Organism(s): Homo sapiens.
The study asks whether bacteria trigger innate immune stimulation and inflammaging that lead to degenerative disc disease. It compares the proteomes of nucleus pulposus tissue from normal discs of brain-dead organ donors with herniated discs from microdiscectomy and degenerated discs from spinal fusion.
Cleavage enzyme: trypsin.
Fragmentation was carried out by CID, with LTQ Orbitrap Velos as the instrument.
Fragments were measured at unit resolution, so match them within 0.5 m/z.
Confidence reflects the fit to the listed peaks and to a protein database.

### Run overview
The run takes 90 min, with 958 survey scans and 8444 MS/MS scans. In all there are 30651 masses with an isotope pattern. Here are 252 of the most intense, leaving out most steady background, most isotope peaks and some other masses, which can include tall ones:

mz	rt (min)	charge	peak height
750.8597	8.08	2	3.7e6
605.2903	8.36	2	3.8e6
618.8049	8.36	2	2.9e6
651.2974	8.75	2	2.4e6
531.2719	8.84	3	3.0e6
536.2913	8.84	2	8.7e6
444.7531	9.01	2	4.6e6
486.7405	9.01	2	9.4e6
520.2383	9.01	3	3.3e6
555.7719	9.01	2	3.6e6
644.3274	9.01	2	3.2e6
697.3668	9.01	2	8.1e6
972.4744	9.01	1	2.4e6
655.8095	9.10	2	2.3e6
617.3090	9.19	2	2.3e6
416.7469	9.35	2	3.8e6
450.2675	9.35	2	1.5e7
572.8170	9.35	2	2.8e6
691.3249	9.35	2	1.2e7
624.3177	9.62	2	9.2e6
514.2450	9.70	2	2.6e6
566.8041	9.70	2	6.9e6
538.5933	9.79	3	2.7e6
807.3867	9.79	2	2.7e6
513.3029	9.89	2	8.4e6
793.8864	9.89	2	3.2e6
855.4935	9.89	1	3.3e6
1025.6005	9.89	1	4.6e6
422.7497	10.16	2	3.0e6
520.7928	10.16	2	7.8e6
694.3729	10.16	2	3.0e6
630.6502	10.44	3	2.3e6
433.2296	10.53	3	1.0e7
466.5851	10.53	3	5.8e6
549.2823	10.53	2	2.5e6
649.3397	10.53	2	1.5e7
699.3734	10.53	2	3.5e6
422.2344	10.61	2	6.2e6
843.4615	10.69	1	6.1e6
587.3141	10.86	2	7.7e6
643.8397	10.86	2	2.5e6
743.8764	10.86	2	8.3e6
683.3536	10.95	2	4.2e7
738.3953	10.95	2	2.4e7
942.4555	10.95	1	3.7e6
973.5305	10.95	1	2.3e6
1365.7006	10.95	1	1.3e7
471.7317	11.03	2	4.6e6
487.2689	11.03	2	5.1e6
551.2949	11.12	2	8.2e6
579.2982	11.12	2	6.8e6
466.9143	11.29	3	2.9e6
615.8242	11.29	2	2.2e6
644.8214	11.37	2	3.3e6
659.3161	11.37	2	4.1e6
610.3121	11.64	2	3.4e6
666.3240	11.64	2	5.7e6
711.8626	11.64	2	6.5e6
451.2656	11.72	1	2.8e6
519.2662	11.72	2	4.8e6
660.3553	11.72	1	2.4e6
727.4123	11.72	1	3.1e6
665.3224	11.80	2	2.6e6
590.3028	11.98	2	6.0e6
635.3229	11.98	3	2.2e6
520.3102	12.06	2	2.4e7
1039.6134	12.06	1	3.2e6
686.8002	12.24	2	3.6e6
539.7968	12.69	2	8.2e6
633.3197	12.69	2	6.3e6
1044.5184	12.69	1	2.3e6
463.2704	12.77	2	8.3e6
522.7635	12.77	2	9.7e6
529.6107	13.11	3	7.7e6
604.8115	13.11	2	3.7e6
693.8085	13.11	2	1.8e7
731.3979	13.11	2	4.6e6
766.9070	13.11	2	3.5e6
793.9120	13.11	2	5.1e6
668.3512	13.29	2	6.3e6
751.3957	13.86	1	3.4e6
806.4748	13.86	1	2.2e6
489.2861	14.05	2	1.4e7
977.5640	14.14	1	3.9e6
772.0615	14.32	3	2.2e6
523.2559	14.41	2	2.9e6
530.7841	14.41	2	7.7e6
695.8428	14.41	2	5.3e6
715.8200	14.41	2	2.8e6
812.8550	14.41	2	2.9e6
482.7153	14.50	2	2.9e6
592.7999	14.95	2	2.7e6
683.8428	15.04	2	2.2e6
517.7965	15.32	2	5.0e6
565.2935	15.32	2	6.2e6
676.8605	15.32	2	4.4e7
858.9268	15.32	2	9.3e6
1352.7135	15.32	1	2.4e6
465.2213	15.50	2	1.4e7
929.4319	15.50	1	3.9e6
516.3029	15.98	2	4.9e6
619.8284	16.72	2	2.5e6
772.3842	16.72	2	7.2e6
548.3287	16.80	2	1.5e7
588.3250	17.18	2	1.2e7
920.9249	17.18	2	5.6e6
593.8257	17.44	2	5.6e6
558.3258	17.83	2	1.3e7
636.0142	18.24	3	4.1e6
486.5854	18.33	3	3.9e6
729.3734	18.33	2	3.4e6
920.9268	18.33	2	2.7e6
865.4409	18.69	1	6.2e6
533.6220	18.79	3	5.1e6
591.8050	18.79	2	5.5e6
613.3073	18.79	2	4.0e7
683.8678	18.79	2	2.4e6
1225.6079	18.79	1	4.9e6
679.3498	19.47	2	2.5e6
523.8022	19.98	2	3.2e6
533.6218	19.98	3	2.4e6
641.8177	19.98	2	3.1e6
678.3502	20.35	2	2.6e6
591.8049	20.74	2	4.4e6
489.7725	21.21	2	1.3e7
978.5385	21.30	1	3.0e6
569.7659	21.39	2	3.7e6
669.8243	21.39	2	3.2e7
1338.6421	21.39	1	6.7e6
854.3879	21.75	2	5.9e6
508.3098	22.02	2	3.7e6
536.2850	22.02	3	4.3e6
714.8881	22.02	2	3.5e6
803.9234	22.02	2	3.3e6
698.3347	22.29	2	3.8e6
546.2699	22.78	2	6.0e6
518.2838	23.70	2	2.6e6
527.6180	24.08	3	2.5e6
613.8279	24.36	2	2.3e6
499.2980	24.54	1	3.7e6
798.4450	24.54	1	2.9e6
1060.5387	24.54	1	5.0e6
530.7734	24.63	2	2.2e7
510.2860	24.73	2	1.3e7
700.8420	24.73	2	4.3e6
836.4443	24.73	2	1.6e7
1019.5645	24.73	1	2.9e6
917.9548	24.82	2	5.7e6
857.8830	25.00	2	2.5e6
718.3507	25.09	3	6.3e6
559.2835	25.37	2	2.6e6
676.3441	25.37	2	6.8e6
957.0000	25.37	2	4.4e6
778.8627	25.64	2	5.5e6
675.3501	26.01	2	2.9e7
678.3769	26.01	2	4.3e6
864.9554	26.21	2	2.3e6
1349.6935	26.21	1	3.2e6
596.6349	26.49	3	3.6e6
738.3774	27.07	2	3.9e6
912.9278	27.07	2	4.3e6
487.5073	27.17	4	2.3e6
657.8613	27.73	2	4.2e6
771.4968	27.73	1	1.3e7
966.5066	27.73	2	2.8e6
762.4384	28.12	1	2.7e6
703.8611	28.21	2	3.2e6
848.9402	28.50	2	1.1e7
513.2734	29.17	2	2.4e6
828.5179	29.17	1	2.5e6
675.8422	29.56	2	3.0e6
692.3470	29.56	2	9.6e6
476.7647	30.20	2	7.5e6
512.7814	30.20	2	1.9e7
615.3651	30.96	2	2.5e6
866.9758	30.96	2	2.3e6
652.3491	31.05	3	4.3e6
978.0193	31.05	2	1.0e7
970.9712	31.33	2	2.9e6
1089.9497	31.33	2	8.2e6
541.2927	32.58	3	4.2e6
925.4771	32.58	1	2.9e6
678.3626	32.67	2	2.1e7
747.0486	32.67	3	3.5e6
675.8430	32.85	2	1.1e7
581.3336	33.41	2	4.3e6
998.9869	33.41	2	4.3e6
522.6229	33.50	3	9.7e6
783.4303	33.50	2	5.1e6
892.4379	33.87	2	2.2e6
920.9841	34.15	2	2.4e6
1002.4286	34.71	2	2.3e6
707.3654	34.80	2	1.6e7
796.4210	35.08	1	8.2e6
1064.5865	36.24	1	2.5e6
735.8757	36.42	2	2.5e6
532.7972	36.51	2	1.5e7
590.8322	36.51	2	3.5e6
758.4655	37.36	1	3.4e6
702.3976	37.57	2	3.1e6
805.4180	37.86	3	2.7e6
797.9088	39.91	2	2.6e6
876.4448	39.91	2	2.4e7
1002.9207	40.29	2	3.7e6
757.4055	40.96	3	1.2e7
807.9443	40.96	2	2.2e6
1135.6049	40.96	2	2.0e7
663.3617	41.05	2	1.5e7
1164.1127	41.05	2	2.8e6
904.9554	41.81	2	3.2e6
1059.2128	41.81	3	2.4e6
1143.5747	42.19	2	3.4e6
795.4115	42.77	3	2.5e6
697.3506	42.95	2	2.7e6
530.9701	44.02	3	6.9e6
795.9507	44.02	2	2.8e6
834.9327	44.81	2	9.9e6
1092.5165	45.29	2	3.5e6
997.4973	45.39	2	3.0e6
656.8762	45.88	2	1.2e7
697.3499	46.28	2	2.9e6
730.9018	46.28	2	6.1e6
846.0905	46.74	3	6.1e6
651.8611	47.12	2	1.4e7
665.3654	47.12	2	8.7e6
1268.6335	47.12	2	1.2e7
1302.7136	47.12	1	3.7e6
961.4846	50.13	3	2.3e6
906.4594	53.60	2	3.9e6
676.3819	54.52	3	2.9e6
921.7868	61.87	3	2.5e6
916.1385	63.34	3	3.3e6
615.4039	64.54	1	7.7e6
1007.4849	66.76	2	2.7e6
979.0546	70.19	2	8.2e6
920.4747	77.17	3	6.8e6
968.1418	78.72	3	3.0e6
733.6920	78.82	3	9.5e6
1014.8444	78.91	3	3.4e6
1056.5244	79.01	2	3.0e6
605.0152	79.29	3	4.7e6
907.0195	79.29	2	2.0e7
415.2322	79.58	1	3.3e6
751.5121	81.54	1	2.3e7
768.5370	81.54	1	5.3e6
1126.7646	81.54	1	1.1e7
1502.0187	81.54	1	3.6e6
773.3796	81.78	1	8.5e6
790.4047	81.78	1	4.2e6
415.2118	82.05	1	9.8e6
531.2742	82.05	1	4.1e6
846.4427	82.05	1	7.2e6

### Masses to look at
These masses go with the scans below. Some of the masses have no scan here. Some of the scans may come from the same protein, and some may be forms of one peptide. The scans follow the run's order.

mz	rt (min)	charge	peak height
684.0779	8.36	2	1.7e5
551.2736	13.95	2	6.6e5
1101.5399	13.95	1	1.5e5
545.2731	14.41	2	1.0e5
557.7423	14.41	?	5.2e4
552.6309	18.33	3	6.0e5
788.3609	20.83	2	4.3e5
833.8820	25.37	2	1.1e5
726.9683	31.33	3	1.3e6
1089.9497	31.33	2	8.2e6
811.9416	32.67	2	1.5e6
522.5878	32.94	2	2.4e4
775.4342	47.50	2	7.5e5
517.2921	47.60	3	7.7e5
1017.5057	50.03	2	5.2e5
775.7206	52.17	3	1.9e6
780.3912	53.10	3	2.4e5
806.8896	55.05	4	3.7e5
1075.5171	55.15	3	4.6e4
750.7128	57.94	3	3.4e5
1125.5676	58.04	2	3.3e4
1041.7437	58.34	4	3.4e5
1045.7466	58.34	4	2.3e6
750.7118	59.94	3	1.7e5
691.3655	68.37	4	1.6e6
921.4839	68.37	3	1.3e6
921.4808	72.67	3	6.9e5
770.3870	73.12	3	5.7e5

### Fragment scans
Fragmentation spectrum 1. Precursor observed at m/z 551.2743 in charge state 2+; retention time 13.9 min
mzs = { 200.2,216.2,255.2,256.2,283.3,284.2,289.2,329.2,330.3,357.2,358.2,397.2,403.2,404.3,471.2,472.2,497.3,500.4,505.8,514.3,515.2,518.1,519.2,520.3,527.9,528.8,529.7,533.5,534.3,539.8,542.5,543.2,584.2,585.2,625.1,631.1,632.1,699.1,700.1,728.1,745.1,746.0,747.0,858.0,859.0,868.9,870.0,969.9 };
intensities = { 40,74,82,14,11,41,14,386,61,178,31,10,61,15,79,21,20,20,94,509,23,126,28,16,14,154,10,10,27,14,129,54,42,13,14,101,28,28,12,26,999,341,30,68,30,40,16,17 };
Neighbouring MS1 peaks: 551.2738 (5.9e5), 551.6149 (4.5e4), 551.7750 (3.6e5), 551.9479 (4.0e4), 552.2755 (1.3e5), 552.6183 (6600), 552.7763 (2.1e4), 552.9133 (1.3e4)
Rank 1: [Carbamidomethyl]-WINLDNNR
Conf.: 90%
From: Prolargin (PRELP, P51888)
Ions assigned: 403.2 -> y3+ | 518.1 -> y4+ | 631.1 -> y5+ | 745.1 -> y6+ | 357.2 -> b2+ | 471.2 -> b3+ | 584.2 -> b4+ | 699.1 -> b5+ | 216.2 -> a1+ | 329.2 -> a2+ | 358.2 -> b2+ iso1 | 404.3 -> y3+ iso1 | 472.2 -> b3+ iso1 | 519.2 -> y4+ iso1 | 585.2 -> b4+ iso1 | 632.1 -> y5+ iso1 | 700.1 -> b5+ iso1 | 746.0 -> y6+ iso1

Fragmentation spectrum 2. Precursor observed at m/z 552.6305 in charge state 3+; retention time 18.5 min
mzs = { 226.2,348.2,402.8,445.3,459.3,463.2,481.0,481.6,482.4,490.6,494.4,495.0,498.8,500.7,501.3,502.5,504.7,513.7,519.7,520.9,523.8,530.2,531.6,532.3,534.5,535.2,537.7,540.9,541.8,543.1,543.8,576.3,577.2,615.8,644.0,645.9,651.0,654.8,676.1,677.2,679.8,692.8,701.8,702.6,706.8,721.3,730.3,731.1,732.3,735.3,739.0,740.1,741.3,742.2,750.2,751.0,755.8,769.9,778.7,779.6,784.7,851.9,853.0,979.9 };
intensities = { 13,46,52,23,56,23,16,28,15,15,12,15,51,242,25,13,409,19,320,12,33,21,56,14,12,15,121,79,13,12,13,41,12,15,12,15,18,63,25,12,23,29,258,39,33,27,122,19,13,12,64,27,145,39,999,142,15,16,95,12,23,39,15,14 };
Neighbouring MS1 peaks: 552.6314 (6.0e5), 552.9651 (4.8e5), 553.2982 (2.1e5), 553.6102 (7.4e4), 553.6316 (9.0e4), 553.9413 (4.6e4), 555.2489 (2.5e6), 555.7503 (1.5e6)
Rank 1: [Carbamidomethyl]-VPTAIHQLYLDSNK
Conf.: 60%
Not ruled out: VPTAIH[Carbamidomethyl]QLYLDSNK (confidence 10%); something else (confidence 30%)
From: Prolargin (PRELP, P51888), if the peptide is right
Ions assigned (best match): 348.2 -> y3+ | 463.2 -> y4+ | 576.3 -> y5+ | 701.8 -> y12++ | 750.2 -> y13++ | 500.7 -> y13+++ | 402.8 -> b7++ | 459.3 -> b8++ | 540.9 -> b9++ | 654.8 -> b11++ | 445.3 -> y4-H2O+ | 721.3 -> y6-H2O+ | 741.3 -> y13-H2O++ | 577.2 -> y5+ iso1

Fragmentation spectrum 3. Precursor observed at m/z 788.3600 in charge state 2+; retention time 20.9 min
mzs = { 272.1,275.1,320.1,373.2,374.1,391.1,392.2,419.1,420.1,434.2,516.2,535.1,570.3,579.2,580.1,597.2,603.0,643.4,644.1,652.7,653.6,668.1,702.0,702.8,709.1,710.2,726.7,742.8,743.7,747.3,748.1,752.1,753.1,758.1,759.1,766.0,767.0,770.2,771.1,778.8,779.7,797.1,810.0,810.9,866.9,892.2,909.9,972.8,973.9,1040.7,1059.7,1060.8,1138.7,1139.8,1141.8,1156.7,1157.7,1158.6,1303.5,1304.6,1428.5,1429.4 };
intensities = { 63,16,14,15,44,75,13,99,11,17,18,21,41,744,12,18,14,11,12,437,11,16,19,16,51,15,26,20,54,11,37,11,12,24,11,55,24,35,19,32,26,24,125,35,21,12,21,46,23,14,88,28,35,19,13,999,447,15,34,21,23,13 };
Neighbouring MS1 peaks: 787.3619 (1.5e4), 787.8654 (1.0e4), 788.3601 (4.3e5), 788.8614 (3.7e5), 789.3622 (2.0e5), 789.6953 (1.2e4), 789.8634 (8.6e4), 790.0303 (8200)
Rank 1: GDVFPSYTC[Propionamide]TC[Propionamide]LK
Conf.: 99%
From: Lactadherin (MFGE8, Q08431)
Ions assigned: 535.1 -> y4+ | 709.1 -> y5+ | 810.0 -> y6+ | 579.2 -> y9++ | 652.7 -> y10++ | 272.1 -> b3+ | 419.1 -> b4+ | 570.3 -> y9-H2O++ | 748.1 -> b7-H2O+ | 391.1 -> a4+ | 420.1 -> b4+ iso1 | 710.2 -> y5+ iso1 | 810.9 -> y6+ iso1

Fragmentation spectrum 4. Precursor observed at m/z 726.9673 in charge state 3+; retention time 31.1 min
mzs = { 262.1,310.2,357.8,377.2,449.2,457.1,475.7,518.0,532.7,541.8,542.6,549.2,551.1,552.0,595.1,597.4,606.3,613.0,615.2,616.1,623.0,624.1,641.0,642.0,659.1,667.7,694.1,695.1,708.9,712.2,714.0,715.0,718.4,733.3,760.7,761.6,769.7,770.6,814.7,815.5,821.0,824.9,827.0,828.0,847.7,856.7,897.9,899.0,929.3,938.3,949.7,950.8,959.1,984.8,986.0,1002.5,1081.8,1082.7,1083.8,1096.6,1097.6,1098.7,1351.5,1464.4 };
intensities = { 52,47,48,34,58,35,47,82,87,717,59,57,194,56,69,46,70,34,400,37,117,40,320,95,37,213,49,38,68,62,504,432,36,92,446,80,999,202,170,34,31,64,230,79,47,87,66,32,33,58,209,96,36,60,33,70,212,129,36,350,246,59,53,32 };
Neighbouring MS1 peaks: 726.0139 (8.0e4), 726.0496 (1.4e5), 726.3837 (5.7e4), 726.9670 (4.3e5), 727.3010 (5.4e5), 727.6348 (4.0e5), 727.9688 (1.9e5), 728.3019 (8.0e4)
Rank 1: EC[Propionamide]YC[Propionamide]PPDFPSALYC[Propionamide]DSR
Conf.: 99%
From: Prolargin (PRELP, P51888)
Ions assigned: 262.1 -> y2+ | 377.2 -> y3+ | 551.1 -> y4+ | 714.0 -> y5+ | 827.0 -> y6+ | 541.8 -> y9++ | 615.2 -> y10++ | 769.7 -> y13++ | 856.7 -> y14++ | 938.3 -> y15++ | 549.2 -> b8++ | 733.3 -> b12++ | 814.7 -> b13++ | 532.7 -> y9-H2O++ | 712.2 -> y12-H2O++ | 760.7 -> y13-H2O++ | 623.0 -> b4-H2O+ | 667.7 -> b11-H2O++ | 641.0 -> b4+ or b10++ | 552.0 -> y4+ iso1 | 624.1 -> b4-H2O+ iso1 | 828.0 -> y6+ iso1

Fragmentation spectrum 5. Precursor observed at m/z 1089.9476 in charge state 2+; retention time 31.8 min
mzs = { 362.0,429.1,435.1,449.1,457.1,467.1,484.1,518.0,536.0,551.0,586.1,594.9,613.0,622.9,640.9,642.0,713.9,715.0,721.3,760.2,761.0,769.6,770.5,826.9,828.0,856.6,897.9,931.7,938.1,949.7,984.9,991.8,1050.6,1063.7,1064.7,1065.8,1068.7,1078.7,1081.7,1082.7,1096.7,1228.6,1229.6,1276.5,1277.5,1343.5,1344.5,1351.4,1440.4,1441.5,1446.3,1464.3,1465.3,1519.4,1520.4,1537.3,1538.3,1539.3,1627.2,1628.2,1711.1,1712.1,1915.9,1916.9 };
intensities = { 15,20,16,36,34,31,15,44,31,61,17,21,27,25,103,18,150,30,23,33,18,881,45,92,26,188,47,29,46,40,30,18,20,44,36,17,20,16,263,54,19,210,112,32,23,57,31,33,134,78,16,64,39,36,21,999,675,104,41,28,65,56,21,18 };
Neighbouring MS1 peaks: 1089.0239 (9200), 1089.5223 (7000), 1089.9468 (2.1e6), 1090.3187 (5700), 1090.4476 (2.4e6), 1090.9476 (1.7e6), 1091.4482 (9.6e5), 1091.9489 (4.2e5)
The same neutral mass as scan 4, at another charge. Recurring here: scan 4's y4+, y5+, y6+, y13++ and y14++.
Rank 1: EC[Propionamide]YC[Propionamide]PPDFPSALYC[Propionamide]DSR
Conf.: 99%
From: Prolargin (PRELP, P51888)
Ions assigned: 551.0 -> y4+ | 713.9 -> y5+ | 826.9 -> y6+ | 721.3 -> y12++ | 769.6 -> y13++ | 856.6 -> y14++ | 467.1 -> b3+ | 640.9 -> b4+ | 449.1 -> b3-H2O+ | 622.9 -> b4-H2O+ | 613.0 -> a4+ | 1081.7 -> precursor-NH3++ | 642.0 -> b4+ iso1 | 715.0 -> y5+ iso1 | 828.0 -> y6+ iso1

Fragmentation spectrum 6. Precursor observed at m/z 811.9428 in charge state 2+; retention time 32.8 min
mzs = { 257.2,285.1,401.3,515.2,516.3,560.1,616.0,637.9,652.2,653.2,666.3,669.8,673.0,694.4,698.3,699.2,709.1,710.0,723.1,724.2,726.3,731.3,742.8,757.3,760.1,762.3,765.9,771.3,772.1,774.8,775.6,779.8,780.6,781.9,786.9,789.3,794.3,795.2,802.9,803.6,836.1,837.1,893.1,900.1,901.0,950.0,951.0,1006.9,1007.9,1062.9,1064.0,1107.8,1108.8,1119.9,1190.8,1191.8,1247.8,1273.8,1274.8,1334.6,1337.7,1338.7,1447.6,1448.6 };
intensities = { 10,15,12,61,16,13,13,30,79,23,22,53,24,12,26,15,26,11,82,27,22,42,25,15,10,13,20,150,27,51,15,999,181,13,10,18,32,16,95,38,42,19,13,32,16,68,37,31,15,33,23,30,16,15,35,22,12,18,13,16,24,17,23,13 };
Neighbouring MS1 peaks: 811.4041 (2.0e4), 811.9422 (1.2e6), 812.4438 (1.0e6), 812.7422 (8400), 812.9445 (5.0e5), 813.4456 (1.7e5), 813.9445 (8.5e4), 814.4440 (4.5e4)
Rank 1: [Carbamidomethyl]-NLM[Oxidation]QLNLAHNILR
Conf.: 85%
Not ruled out: something else (confidence 15%)
From: Prolargin (PRELP, P51888)
Ions assigned: 515.2 -> y4+ | 652.2 -> y5+ | 723.1 -> y6+ | 836.1 -> y7+ | 669.8 -> y11++ | 726.3 -> y12++ | 673.0 -> b5+ | 900.1 -> b7+ | 802.9 -> precursor-H2O++ | 516.3 -> y4+ iso1 | 653.2 -> y5+ iso1 | 724.2 -> y6+ iso1 | 837.1 -> y7+ iso1 | 901.0 -> b7+ iso1

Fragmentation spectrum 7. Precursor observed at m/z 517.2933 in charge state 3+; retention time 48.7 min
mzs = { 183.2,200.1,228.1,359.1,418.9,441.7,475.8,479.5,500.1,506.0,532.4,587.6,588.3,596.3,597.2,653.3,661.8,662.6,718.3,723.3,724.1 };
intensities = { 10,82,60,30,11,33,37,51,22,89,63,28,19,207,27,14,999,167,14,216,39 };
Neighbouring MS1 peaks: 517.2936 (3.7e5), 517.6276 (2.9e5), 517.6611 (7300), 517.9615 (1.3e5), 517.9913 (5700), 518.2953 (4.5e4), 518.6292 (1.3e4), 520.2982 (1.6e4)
Rank 1: NLMQLNLAHNILR
Conf.: 99%
From: Prolargin (PRELP, P51888)
Ions assigned: 723.3 -> y6+ | 475.8 -> y8++ | 532.4 -> y9++ | 596.3 -> y10++ | 661.8 -> y11++ | 479.5 -> y12+++ | 228.1 -> b2+ | 359.1 -> b3+ | 200.1 -> a2+

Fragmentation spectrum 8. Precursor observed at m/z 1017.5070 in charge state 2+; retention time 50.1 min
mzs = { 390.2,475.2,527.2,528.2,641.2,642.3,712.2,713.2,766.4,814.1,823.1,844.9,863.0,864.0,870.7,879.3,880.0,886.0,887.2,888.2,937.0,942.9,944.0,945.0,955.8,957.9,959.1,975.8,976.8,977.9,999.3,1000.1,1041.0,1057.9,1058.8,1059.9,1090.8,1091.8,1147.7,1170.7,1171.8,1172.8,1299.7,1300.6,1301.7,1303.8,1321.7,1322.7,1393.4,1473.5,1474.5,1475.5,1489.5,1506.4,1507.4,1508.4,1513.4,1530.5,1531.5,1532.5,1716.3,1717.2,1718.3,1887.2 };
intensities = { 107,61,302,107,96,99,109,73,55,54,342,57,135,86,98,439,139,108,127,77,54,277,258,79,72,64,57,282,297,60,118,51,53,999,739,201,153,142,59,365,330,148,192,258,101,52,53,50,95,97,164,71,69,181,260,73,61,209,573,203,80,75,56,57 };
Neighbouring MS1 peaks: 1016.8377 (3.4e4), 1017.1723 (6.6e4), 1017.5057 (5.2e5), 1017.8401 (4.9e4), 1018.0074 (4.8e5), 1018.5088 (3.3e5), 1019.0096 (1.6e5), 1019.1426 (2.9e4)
Rank 1: FELLGC[Propionamide]ELNGC[Propionamide]AN[Deamidated]PLGLK
Conf.: 55%
Not ruled out: FELLGC[Propionamide]ELN[Deamidated]GC[Propionamide]ANPLGLK (confidence 35%)
From: Lactadherin (MFGE8, Q08431)
Ions assigned (best match): 527.2 -> y5+ | 642.3 -> y6+ | 887.2 -> y8+ | 1300.6 -> y12+ | 1474.5 -> y13+ | 1531.5 -> y14+ | 766.4 -> y14++ | 823.1 -> y15++ | 879.3 -> y16++ | 390.2 -> b3+ | 1147.7 -> b10+ | 1321.7 -> b11+ | 1507.4 -> b13+ | 1489.5 -> b13-H2O+ | 475.2 -> a4+ | 528.2 -> y5+ iso1 | 888.2 -> y8+ iso1 | 1301.7 -> y12+ iso1 | 1322.7 -> b11+ iso1 | 1475.5 -> y13+ iso1 | 1508.4 -> b13+ iso1 | 1532.5 -> y14+ iso1

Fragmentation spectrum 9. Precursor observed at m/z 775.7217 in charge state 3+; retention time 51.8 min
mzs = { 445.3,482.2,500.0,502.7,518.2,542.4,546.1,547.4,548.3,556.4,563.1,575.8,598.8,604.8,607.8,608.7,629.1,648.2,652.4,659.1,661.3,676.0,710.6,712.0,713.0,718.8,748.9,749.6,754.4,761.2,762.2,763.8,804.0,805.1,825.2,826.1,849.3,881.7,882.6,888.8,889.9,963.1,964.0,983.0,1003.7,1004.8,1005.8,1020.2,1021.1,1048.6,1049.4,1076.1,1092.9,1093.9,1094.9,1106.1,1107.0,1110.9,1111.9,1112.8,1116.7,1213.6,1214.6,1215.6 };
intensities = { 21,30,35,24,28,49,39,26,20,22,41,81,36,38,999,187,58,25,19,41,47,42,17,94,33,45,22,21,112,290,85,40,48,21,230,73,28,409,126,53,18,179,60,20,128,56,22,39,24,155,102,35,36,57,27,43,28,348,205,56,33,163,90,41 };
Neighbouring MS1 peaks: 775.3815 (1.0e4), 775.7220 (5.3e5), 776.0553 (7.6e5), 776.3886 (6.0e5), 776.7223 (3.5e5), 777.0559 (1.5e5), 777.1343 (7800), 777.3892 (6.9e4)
Rank 1: LDGNYLKPPIPLDLM[Oxidation]MC[Propionamide]FR at M+2
Conf.: 20%
Not ruled out: LDGNYLKPPIPLDLMM[Oxidation]C[Propionamide]FR at M+2 (confidence 10%); LDGN[Deamidated]YLKPPIPLDLM[Oxidation]MC[Propionamide]FR at M+1 (confidence 5%); something else (confidence 65%)
From: Prolargin (PRELP, P51888), if the peptide is right
Ions assigned (best match): 712.0 -> y11++ | 500.0 -> b9++ | 556.4 -> b10++ | 604.8 -> b11++ | 661.3 -> b12++

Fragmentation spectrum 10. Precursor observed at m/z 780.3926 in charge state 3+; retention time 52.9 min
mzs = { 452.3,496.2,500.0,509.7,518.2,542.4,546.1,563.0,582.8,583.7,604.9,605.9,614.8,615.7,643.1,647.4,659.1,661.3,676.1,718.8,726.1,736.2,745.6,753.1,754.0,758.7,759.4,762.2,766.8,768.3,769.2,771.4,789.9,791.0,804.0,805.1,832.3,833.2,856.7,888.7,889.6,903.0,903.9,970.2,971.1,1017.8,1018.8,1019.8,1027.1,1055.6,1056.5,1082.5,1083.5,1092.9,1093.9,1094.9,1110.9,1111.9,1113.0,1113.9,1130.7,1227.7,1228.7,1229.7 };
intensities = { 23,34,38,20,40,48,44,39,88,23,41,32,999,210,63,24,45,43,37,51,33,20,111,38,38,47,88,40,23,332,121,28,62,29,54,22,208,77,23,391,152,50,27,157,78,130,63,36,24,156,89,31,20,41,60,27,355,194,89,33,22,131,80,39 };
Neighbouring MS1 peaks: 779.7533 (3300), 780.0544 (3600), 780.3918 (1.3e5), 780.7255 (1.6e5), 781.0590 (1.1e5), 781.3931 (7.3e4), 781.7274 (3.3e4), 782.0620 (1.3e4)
Rank 1: LDGNYLKPPIPLDLM[Oxidation]M[Oxidation]C[Propionamide]FR
Conf.: 99%
From: Prolargin (PRELP, P51888)
Ions assigned: 496.2 -> y3+ | 614.8 -> y9++ | 768.3 -> y12++ | 888.7 -> y14++ | 500.0 -> b9++

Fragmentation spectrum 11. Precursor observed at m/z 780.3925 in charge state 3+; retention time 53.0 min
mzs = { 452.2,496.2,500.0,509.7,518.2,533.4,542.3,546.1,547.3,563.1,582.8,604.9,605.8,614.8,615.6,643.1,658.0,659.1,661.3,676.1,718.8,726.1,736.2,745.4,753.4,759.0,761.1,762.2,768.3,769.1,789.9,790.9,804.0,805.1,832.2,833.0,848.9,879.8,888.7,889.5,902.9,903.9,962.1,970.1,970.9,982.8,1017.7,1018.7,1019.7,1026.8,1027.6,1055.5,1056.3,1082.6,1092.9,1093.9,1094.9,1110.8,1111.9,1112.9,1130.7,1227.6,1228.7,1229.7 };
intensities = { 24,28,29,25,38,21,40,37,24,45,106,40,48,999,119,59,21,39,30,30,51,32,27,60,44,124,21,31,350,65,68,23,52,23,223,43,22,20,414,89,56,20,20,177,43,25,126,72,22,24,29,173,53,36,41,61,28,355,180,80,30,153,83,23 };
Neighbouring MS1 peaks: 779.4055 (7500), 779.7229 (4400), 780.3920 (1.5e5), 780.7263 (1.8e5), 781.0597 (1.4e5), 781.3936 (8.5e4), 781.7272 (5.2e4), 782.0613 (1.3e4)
Same precursor as scan 10 and at about the same time. Shared peaks include that scan's y3+, y9++, y12++ and y14++.
Rank 1: LDGNYLKPPIPLDLM[Oxidation]M[Oxidation]C[Propionamide]FR
Conf.: 99%
From: Prolargin (PRELP, P51888)
Ions assigned: 496.2 -> y3+ | 614.8 -> y9++ | 768.3 -> y12++ | 832.2 -> y13++ | 888.7 -> y14++ | 1027.6 -> y16++ | 563.1 -> b5+ | 604.9 -> b11++ | 718.8 -> b13++ | 848.9 -> b15++ | 546.1 -> b5-NH3+

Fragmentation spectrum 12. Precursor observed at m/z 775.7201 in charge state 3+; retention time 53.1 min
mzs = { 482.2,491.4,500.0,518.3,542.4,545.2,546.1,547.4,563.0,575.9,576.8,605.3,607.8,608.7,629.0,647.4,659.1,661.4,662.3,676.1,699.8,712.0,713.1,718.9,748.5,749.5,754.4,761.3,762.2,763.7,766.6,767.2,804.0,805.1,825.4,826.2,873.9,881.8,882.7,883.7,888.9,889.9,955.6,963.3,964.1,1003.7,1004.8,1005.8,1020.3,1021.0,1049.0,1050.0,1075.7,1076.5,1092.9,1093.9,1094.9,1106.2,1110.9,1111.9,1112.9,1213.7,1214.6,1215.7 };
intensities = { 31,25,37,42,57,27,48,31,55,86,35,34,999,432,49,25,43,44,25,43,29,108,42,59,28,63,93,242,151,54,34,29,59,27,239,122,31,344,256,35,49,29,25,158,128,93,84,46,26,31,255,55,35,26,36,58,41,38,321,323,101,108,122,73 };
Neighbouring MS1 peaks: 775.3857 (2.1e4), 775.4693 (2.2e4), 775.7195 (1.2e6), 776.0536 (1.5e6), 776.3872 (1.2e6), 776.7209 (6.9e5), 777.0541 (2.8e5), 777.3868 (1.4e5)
Rank 1: no confident match

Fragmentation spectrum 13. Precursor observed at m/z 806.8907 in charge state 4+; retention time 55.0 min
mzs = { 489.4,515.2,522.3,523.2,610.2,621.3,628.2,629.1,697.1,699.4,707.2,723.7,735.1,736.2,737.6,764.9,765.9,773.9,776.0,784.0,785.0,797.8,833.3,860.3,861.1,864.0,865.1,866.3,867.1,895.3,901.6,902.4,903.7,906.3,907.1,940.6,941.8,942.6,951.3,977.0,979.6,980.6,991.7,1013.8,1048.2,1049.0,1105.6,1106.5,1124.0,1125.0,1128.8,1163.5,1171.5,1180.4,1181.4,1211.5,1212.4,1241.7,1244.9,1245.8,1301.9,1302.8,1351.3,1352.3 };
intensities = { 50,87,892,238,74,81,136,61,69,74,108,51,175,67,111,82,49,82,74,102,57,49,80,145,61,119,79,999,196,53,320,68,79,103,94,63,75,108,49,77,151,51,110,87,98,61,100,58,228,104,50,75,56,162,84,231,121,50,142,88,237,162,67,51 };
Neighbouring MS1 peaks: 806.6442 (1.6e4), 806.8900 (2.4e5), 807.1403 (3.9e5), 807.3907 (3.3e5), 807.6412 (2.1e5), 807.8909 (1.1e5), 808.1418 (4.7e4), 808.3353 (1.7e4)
Rank 1: IN[Deamidated]GTQIC[Propionamide]PNDLVAFHDFSSDLENVPHLR at M+1
Conf.: 85%
Not ruled out: something else (confidence 15%)
From: Prolargin (PRELP, P51888)
Ions assigned: 522.3 -> y4+ | 621.3 -> y5+ | 735.1 -> y6+ | 707.2 -> y12++ | 764.9 -> y13++ | 833.3 -> y14++ | 942.6 -> y16++ | 991.7 -> y17++ | 1048.2 -> y18++ | 737.6 -> y19+++ | 1211.5 -> y21++ | 866.3 -> y22+++ | 515.2 -> b5+ | 628.2 -> b6+ | 1124.0 -> b20++ | 1180.4 -> b21++ | 1244.9 -> b22++ | 1301.9 -> b23++ | 610.2 -> b6-H2O+ | 1013.8 -> b18-H2O++ | 979.6 -> b17++ or b26+++ | 523.2 -> y4+ iso1 | 629.1 -> b6+ iso1 | 736.2 -> y6+ iso1

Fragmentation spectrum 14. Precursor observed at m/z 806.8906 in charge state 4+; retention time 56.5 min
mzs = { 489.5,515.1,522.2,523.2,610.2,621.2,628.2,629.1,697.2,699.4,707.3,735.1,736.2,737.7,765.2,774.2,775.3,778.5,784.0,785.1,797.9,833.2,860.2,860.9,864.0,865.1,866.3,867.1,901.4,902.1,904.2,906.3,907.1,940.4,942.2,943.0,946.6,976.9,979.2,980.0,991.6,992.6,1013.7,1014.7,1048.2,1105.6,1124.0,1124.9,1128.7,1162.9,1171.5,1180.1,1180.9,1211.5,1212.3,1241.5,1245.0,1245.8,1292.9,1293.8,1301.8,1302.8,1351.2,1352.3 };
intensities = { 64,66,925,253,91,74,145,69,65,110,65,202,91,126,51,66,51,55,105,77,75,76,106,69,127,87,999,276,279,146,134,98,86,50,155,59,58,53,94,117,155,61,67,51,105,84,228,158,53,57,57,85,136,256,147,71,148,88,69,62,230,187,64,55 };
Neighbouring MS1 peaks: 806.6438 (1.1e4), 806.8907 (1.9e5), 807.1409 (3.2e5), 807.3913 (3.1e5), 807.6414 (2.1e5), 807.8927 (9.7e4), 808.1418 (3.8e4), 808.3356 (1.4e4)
Rank 1: IN[Deamidated]GTQIC[Propionamide]PNDLVAFHDFSSDLENVPHLR at M+1
Conf.: 85%
Not ruled out: something else (confidence 15%)
From: Prolargin (PRELP, P51888)
Ions assigned: 522.2 -> y4+ | 621.2 -> y5+ | 735.1 -> y6+ | 707.3 -> y12++ | 833.2 -> y14++ | 942.2 -> y16++ | 991.6 -> y17++ | 699.4 -> y18+++ | 737.7 -> y19+++ | 1162.9 -> y20++ | 1211.5 -> y21++ | 866.3 -> y22+++ | 515.1 -> b5+ | 628.2 -> b6+ | 1241.5 -> b11+ | 979.2 -> b17++ | 1124.0 -> b20++ | 1180.9 -> b21++ | 1245.0 -> b22++ | 1301.8 -> b23++ | 610.2 -> b6-H2O+ | 523.2 -> y4+ iso1 | 629.1 -> b6+ iso1 | 736.2 -> y6+ iso1

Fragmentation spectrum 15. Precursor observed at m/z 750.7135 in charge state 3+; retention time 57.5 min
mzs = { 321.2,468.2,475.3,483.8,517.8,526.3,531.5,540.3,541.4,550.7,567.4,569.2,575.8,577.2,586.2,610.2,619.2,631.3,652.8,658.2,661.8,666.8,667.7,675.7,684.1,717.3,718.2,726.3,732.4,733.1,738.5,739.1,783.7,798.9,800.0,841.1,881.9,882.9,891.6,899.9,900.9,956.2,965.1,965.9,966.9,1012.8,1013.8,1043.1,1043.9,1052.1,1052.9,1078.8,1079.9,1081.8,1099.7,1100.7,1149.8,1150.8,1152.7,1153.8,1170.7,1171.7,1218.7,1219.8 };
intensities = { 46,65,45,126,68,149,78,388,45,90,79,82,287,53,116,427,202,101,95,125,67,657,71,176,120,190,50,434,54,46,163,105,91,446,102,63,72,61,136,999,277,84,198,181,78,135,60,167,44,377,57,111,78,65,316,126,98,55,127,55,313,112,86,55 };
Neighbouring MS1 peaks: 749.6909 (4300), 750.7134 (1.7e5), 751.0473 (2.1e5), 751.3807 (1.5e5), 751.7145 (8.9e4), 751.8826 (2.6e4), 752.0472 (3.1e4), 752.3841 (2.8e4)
Rank 1: VIHLQFNNIASITDDTFC[Propionamide]K
Conf.: 99%
From: Mimecan (OGN, P20774)
Ions assigned: 321.2 -> y2+ | 468.2 -> y3+ | 569.2 -> y4+ | 550.7 -> y9++ | 586.2 -> y10++ | 738.5 -> b6+ | 483.8 -> b8++ | 540.3 -> b9++ | 575.8 -> b10++ | 726.3 -> b13++ | 531.5 -> b9-H2O++

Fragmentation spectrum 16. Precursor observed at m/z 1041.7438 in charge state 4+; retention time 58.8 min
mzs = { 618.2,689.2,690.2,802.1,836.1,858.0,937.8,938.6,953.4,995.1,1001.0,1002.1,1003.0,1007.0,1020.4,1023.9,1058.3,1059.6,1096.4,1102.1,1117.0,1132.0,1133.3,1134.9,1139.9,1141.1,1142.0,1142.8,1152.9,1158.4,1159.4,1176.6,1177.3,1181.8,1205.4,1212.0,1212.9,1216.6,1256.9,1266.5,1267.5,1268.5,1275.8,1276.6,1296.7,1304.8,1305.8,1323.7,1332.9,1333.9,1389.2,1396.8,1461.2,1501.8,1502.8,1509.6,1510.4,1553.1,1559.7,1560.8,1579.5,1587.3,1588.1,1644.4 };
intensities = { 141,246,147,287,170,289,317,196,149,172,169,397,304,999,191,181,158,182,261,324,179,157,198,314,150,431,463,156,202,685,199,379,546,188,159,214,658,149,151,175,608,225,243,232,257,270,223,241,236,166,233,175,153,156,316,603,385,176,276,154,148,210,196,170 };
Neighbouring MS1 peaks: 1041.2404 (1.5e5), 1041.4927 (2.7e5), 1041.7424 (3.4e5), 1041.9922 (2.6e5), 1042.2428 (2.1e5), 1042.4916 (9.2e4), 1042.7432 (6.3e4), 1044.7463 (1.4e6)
Rank 1: QLAEEEPMDTDQGNSMLSAIQSEVAKNQMLIEEEVQK at M+1
Conf.: 30%
Not ruled out: something else (confidence 70%)
From: Ubiquitin carboxyl-terminal hydrolase isozyme L5 (UCHL5, Q9Y5K5), if the peptide is right
Ions assigned: 1559.7 -> y13+ | 1002.1 -> y17++

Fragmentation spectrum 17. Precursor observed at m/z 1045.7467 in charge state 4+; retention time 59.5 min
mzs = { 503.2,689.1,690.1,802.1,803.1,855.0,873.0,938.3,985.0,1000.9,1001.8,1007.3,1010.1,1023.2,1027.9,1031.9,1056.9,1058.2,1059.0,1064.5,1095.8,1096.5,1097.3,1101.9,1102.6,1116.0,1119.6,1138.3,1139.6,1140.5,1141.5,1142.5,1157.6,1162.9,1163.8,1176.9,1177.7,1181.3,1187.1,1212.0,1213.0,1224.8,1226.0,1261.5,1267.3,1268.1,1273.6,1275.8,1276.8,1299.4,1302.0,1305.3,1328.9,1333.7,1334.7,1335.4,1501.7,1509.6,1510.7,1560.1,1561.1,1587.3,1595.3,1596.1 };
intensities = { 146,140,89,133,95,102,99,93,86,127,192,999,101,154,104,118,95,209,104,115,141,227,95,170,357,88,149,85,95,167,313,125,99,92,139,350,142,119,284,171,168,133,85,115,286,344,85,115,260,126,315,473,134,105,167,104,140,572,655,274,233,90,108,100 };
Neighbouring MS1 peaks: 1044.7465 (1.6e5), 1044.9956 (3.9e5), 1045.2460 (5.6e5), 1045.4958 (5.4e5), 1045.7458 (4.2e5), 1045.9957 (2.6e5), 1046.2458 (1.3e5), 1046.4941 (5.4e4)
Rank 1: no reliable match

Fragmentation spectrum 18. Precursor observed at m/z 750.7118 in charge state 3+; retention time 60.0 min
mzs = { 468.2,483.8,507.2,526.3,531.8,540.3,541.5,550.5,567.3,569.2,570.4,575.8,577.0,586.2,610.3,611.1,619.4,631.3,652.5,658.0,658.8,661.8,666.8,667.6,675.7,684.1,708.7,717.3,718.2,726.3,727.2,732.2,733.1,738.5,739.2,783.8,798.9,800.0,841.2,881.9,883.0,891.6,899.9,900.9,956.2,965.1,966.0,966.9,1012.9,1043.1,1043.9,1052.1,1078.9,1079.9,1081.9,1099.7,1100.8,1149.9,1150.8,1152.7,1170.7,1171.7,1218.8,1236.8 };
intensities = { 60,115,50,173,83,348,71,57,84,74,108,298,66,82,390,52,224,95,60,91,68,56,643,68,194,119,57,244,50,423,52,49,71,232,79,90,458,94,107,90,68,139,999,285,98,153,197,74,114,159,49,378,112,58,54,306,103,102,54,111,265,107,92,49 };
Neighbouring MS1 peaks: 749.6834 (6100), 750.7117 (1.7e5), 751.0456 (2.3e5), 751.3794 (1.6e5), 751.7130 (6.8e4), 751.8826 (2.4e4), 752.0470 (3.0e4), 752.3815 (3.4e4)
The same precursor as scan 15, but 2 min later. The peaks in common include that scan's b6+, b8++, b9++, b10++, b13++, y3+, y4+ and y10++.
Rank 1: VIHLQFNNIASITDDTFC[Propionamide]K
Conf.: 99%
From: Mimecan (OGN, P20774)
Ions assigned: 468.2 -> y3+ | 569.2 -> y4+ | 684.1 -> y5+ | 798.9 -> y6+ | 507.2 -> y8++ | 586.2 -> y10++ | 738.5 -> b6+ | 483.8 -> b8++ | 540.3 -> b9++ | 575.8 -> b10++ | 619.4 -> b11++ | 675.7 -> b12++ | 726.3 -> b13++ | 783.8 -> b14++ | 966.0 -> b17++ | 1052.1 -> b18++ | 610.3 -> b11-H2O++ | 666.8 -> b12-H2O++ | 800.0 -> y6+ iso1

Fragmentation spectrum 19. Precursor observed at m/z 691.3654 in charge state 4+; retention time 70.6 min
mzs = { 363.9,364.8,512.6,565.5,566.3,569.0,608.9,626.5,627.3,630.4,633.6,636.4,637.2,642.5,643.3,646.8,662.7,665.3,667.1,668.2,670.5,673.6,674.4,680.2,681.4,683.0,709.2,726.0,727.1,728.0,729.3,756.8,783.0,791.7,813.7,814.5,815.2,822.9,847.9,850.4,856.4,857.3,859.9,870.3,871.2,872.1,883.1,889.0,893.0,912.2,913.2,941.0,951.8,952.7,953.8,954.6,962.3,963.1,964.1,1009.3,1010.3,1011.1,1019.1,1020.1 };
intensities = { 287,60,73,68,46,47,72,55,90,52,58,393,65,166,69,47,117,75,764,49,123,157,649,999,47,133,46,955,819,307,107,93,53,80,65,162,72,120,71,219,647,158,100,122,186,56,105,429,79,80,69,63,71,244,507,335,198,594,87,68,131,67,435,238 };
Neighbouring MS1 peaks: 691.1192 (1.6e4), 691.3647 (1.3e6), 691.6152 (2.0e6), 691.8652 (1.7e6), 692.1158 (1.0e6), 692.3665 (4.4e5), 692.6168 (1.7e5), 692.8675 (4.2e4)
Rank 1: VPTAIHQLYLDSNKIETIPN[Deamidated]GYFK
Conf.: 85%
Not ruled out: something else (confidence 15%)
From: Prolargin (PRELP, P51888)
Ions assigned: 363.9 -> y6++ | 756.8 -> y13++ | 870.3 -> y15++ | 856.4 -> y22+++ | 569.0 -> b10++ | 912.2 -> b16++ | 1019.1 -> b18++

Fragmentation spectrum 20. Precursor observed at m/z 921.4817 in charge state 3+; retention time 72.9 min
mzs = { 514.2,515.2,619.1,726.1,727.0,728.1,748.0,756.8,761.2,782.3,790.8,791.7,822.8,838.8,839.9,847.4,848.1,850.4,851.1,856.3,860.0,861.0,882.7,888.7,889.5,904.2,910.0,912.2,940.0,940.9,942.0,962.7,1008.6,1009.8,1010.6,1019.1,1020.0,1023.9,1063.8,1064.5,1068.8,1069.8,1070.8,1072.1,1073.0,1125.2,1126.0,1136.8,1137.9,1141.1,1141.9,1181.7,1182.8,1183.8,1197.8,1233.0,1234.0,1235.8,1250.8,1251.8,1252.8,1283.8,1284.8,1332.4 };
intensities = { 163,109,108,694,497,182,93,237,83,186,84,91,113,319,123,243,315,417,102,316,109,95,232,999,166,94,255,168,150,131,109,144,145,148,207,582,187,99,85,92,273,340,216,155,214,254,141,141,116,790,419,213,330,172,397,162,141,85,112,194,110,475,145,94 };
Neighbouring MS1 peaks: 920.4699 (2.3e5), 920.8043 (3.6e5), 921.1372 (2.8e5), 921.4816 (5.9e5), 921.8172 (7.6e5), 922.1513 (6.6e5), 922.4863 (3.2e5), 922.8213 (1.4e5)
The same neutral mass as scan 19, in a different charge state, but 2 min later. The peaks in common include that scan's b16++, b18++, y13++ and y22+++.
Rank 1: VPTAIHQLYLDSNKIETIPN[Deamidated]GYFK
Conf.: 99%
From: Prolargin (PRELP, P51888)
Ions assigned: 1069.8 -> y9+ | 1182.8 -> y10+ | 756.8 -> y13++ | 1008.6 -> y17++ | 1073.0 -> y18++ | 1141.1 -> y19++ | 1197.8 -> y20++ | 1283.8 -> y22++ | 856.3 -> y22+++ | 1332.4 -> y23++ | 888.7 -> y23+++ | 1136.8 -> b10+ | 1251.8 -> b11+ | 912.2 -> b16++ | 962.7 -> b17++ | 1019.1 -> b18++ | 1125.2 -> b20++ | 838.8 -> b15-H2O++ | 1070.8 -> y9+ iso1 | 1137.9 -> b10+ iso1 | 1183.8 -> y10+ iso1 | 1252.8 -> b11+ iso1

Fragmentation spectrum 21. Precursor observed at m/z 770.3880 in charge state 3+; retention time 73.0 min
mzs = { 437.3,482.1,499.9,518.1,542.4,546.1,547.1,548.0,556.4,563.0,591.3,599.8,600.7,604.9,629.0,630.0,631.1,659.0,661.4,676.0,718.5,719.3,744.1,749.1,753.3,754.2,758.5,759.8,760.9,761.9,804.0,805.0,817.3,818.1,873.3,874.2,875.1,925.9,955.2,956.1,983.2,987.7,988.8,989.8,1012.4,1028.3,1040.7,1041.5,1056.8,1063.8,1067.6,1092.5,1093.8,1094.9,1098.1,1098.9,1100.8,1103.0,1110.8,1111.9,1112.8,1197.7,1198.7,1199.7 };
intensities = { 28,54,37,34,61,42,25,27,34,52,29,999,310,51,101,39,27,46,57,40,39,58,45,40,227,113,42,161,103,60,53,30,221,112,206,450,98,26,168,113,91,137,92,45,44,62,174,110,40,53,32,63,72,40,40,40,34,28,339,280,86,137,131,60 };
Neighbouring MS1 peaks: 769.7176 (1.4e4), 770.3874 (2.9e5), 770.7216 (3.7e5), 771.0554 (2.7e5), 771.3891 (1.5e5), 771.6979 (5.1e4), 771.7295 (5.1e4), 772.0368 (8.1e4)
Rank 1: unidentified

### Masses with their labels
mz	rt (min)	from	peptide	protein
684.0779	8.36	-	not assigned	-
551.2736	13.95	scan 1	[Carbamidomethyl]-WINLDNNR	PRELP
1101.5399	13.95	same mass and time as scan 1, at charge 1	[Carbamidomethyl]-WINLDNNR	PRELP
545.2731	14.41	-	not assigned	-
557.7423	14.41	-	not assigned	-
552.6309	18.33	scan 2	[Carbamidomethyl]-VPTAIHQLYLDSNK (uncertain)	PRELP, if the peptide is right
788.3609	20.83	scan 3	GDVFPSYTC[Propionamide]TC[Propionamide]LK	MFGE8
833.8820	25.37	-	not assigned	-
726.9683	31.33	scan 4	EC[Propionamide]YC[Propionamide]PPDFPSALYC[Propionamide]DSR	PRELP
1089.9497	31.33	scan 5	EC[Propionamide]YC[Propionamide]PPDFPSALYC[Propionamide]DSR	PRELP
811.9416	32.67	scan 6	[Carbamidomethyl]-NLM[Oxidation]QLNLAHNILR	PRELP
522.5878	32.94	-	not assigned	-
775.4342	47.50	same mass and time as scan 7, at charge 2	NLMQLNLAHNILR	PRELP
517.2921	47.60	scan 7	NLMQLNLAHNILR	PRELP
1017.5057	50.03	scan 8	FELLGC[Propionamide]ELNGC[Propionamide]AN[Deamidated]PLGLK (uncertain)	MFGE8
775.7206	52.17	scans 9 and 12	LDGNYLKPPIPLDLM[Oxidation]MC[Propionamide]FR at M+2 (only a guess)	PRELP, if the peptide is right
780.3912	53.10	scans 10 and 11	LDGNYLKPPIPLDLM[Oxidation]M[Oxidation]C[Propionamide]FR	PRELP
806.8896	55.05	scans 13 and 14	IN[Deamidated]GTQIC[Propionamide]PNDLVAFHDFSSDLENVPHLR at M+1	PRELP
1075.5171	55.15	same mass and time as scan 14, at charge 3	IN[Deamidated]GTQIC[Propionamide]PNDLVAFHDFSSDLENVPHLR at M+1	PRELP
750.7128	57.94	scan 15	VIHLQFNNIASITDDTFC[Propionamide]K	OGN
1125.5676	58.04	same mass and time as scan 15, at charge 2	VIHLQFNNIASITDDTFC[Propionamide]K	OGN
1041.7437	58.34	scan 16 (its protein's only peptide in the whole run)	QLAEEEPMDTDQGNSMLSAIQSEVAKNQMLIEEEVQK at M+1 (only a guess)	UCHL5, if the peptide is right (rests on one peptide)
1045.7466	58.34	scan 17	not assigned	-
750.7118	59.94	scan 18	VIHLQFNNIASITDDTFC[Propionamide]K	OGN
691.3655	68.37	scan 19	VPTAIHQLYLDSNKIETIPN[Deamidated]GYFK	PRELP
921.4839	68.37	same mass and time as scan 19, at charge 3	VPTAIHQLYLDSNKIETIPN[Deamidated]GYFK	PRELP
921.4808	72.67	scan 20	VPTAIHQLYLDSNKIETIPN[Deamidated]GYFK	PRELP
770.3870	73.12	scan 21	not assigned	-

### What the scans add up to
- Scans 1, 4, 5, 6, 7, 10, 11, 13, 14, 19 and 20: 6 peptides of Prolargin (PRELP, P51888). These scans cover residues 76-92, 130-137, 222-234, 240-263, 326-353 and 357-375 of its 382 residues. Scans 2 and 9 may belong here too.
- Scans 3 and 8: 2 peptides of Lactadherin (MFGE8, Q08431). These scans cover residues 47-59 and 220-237 of its 387 residues.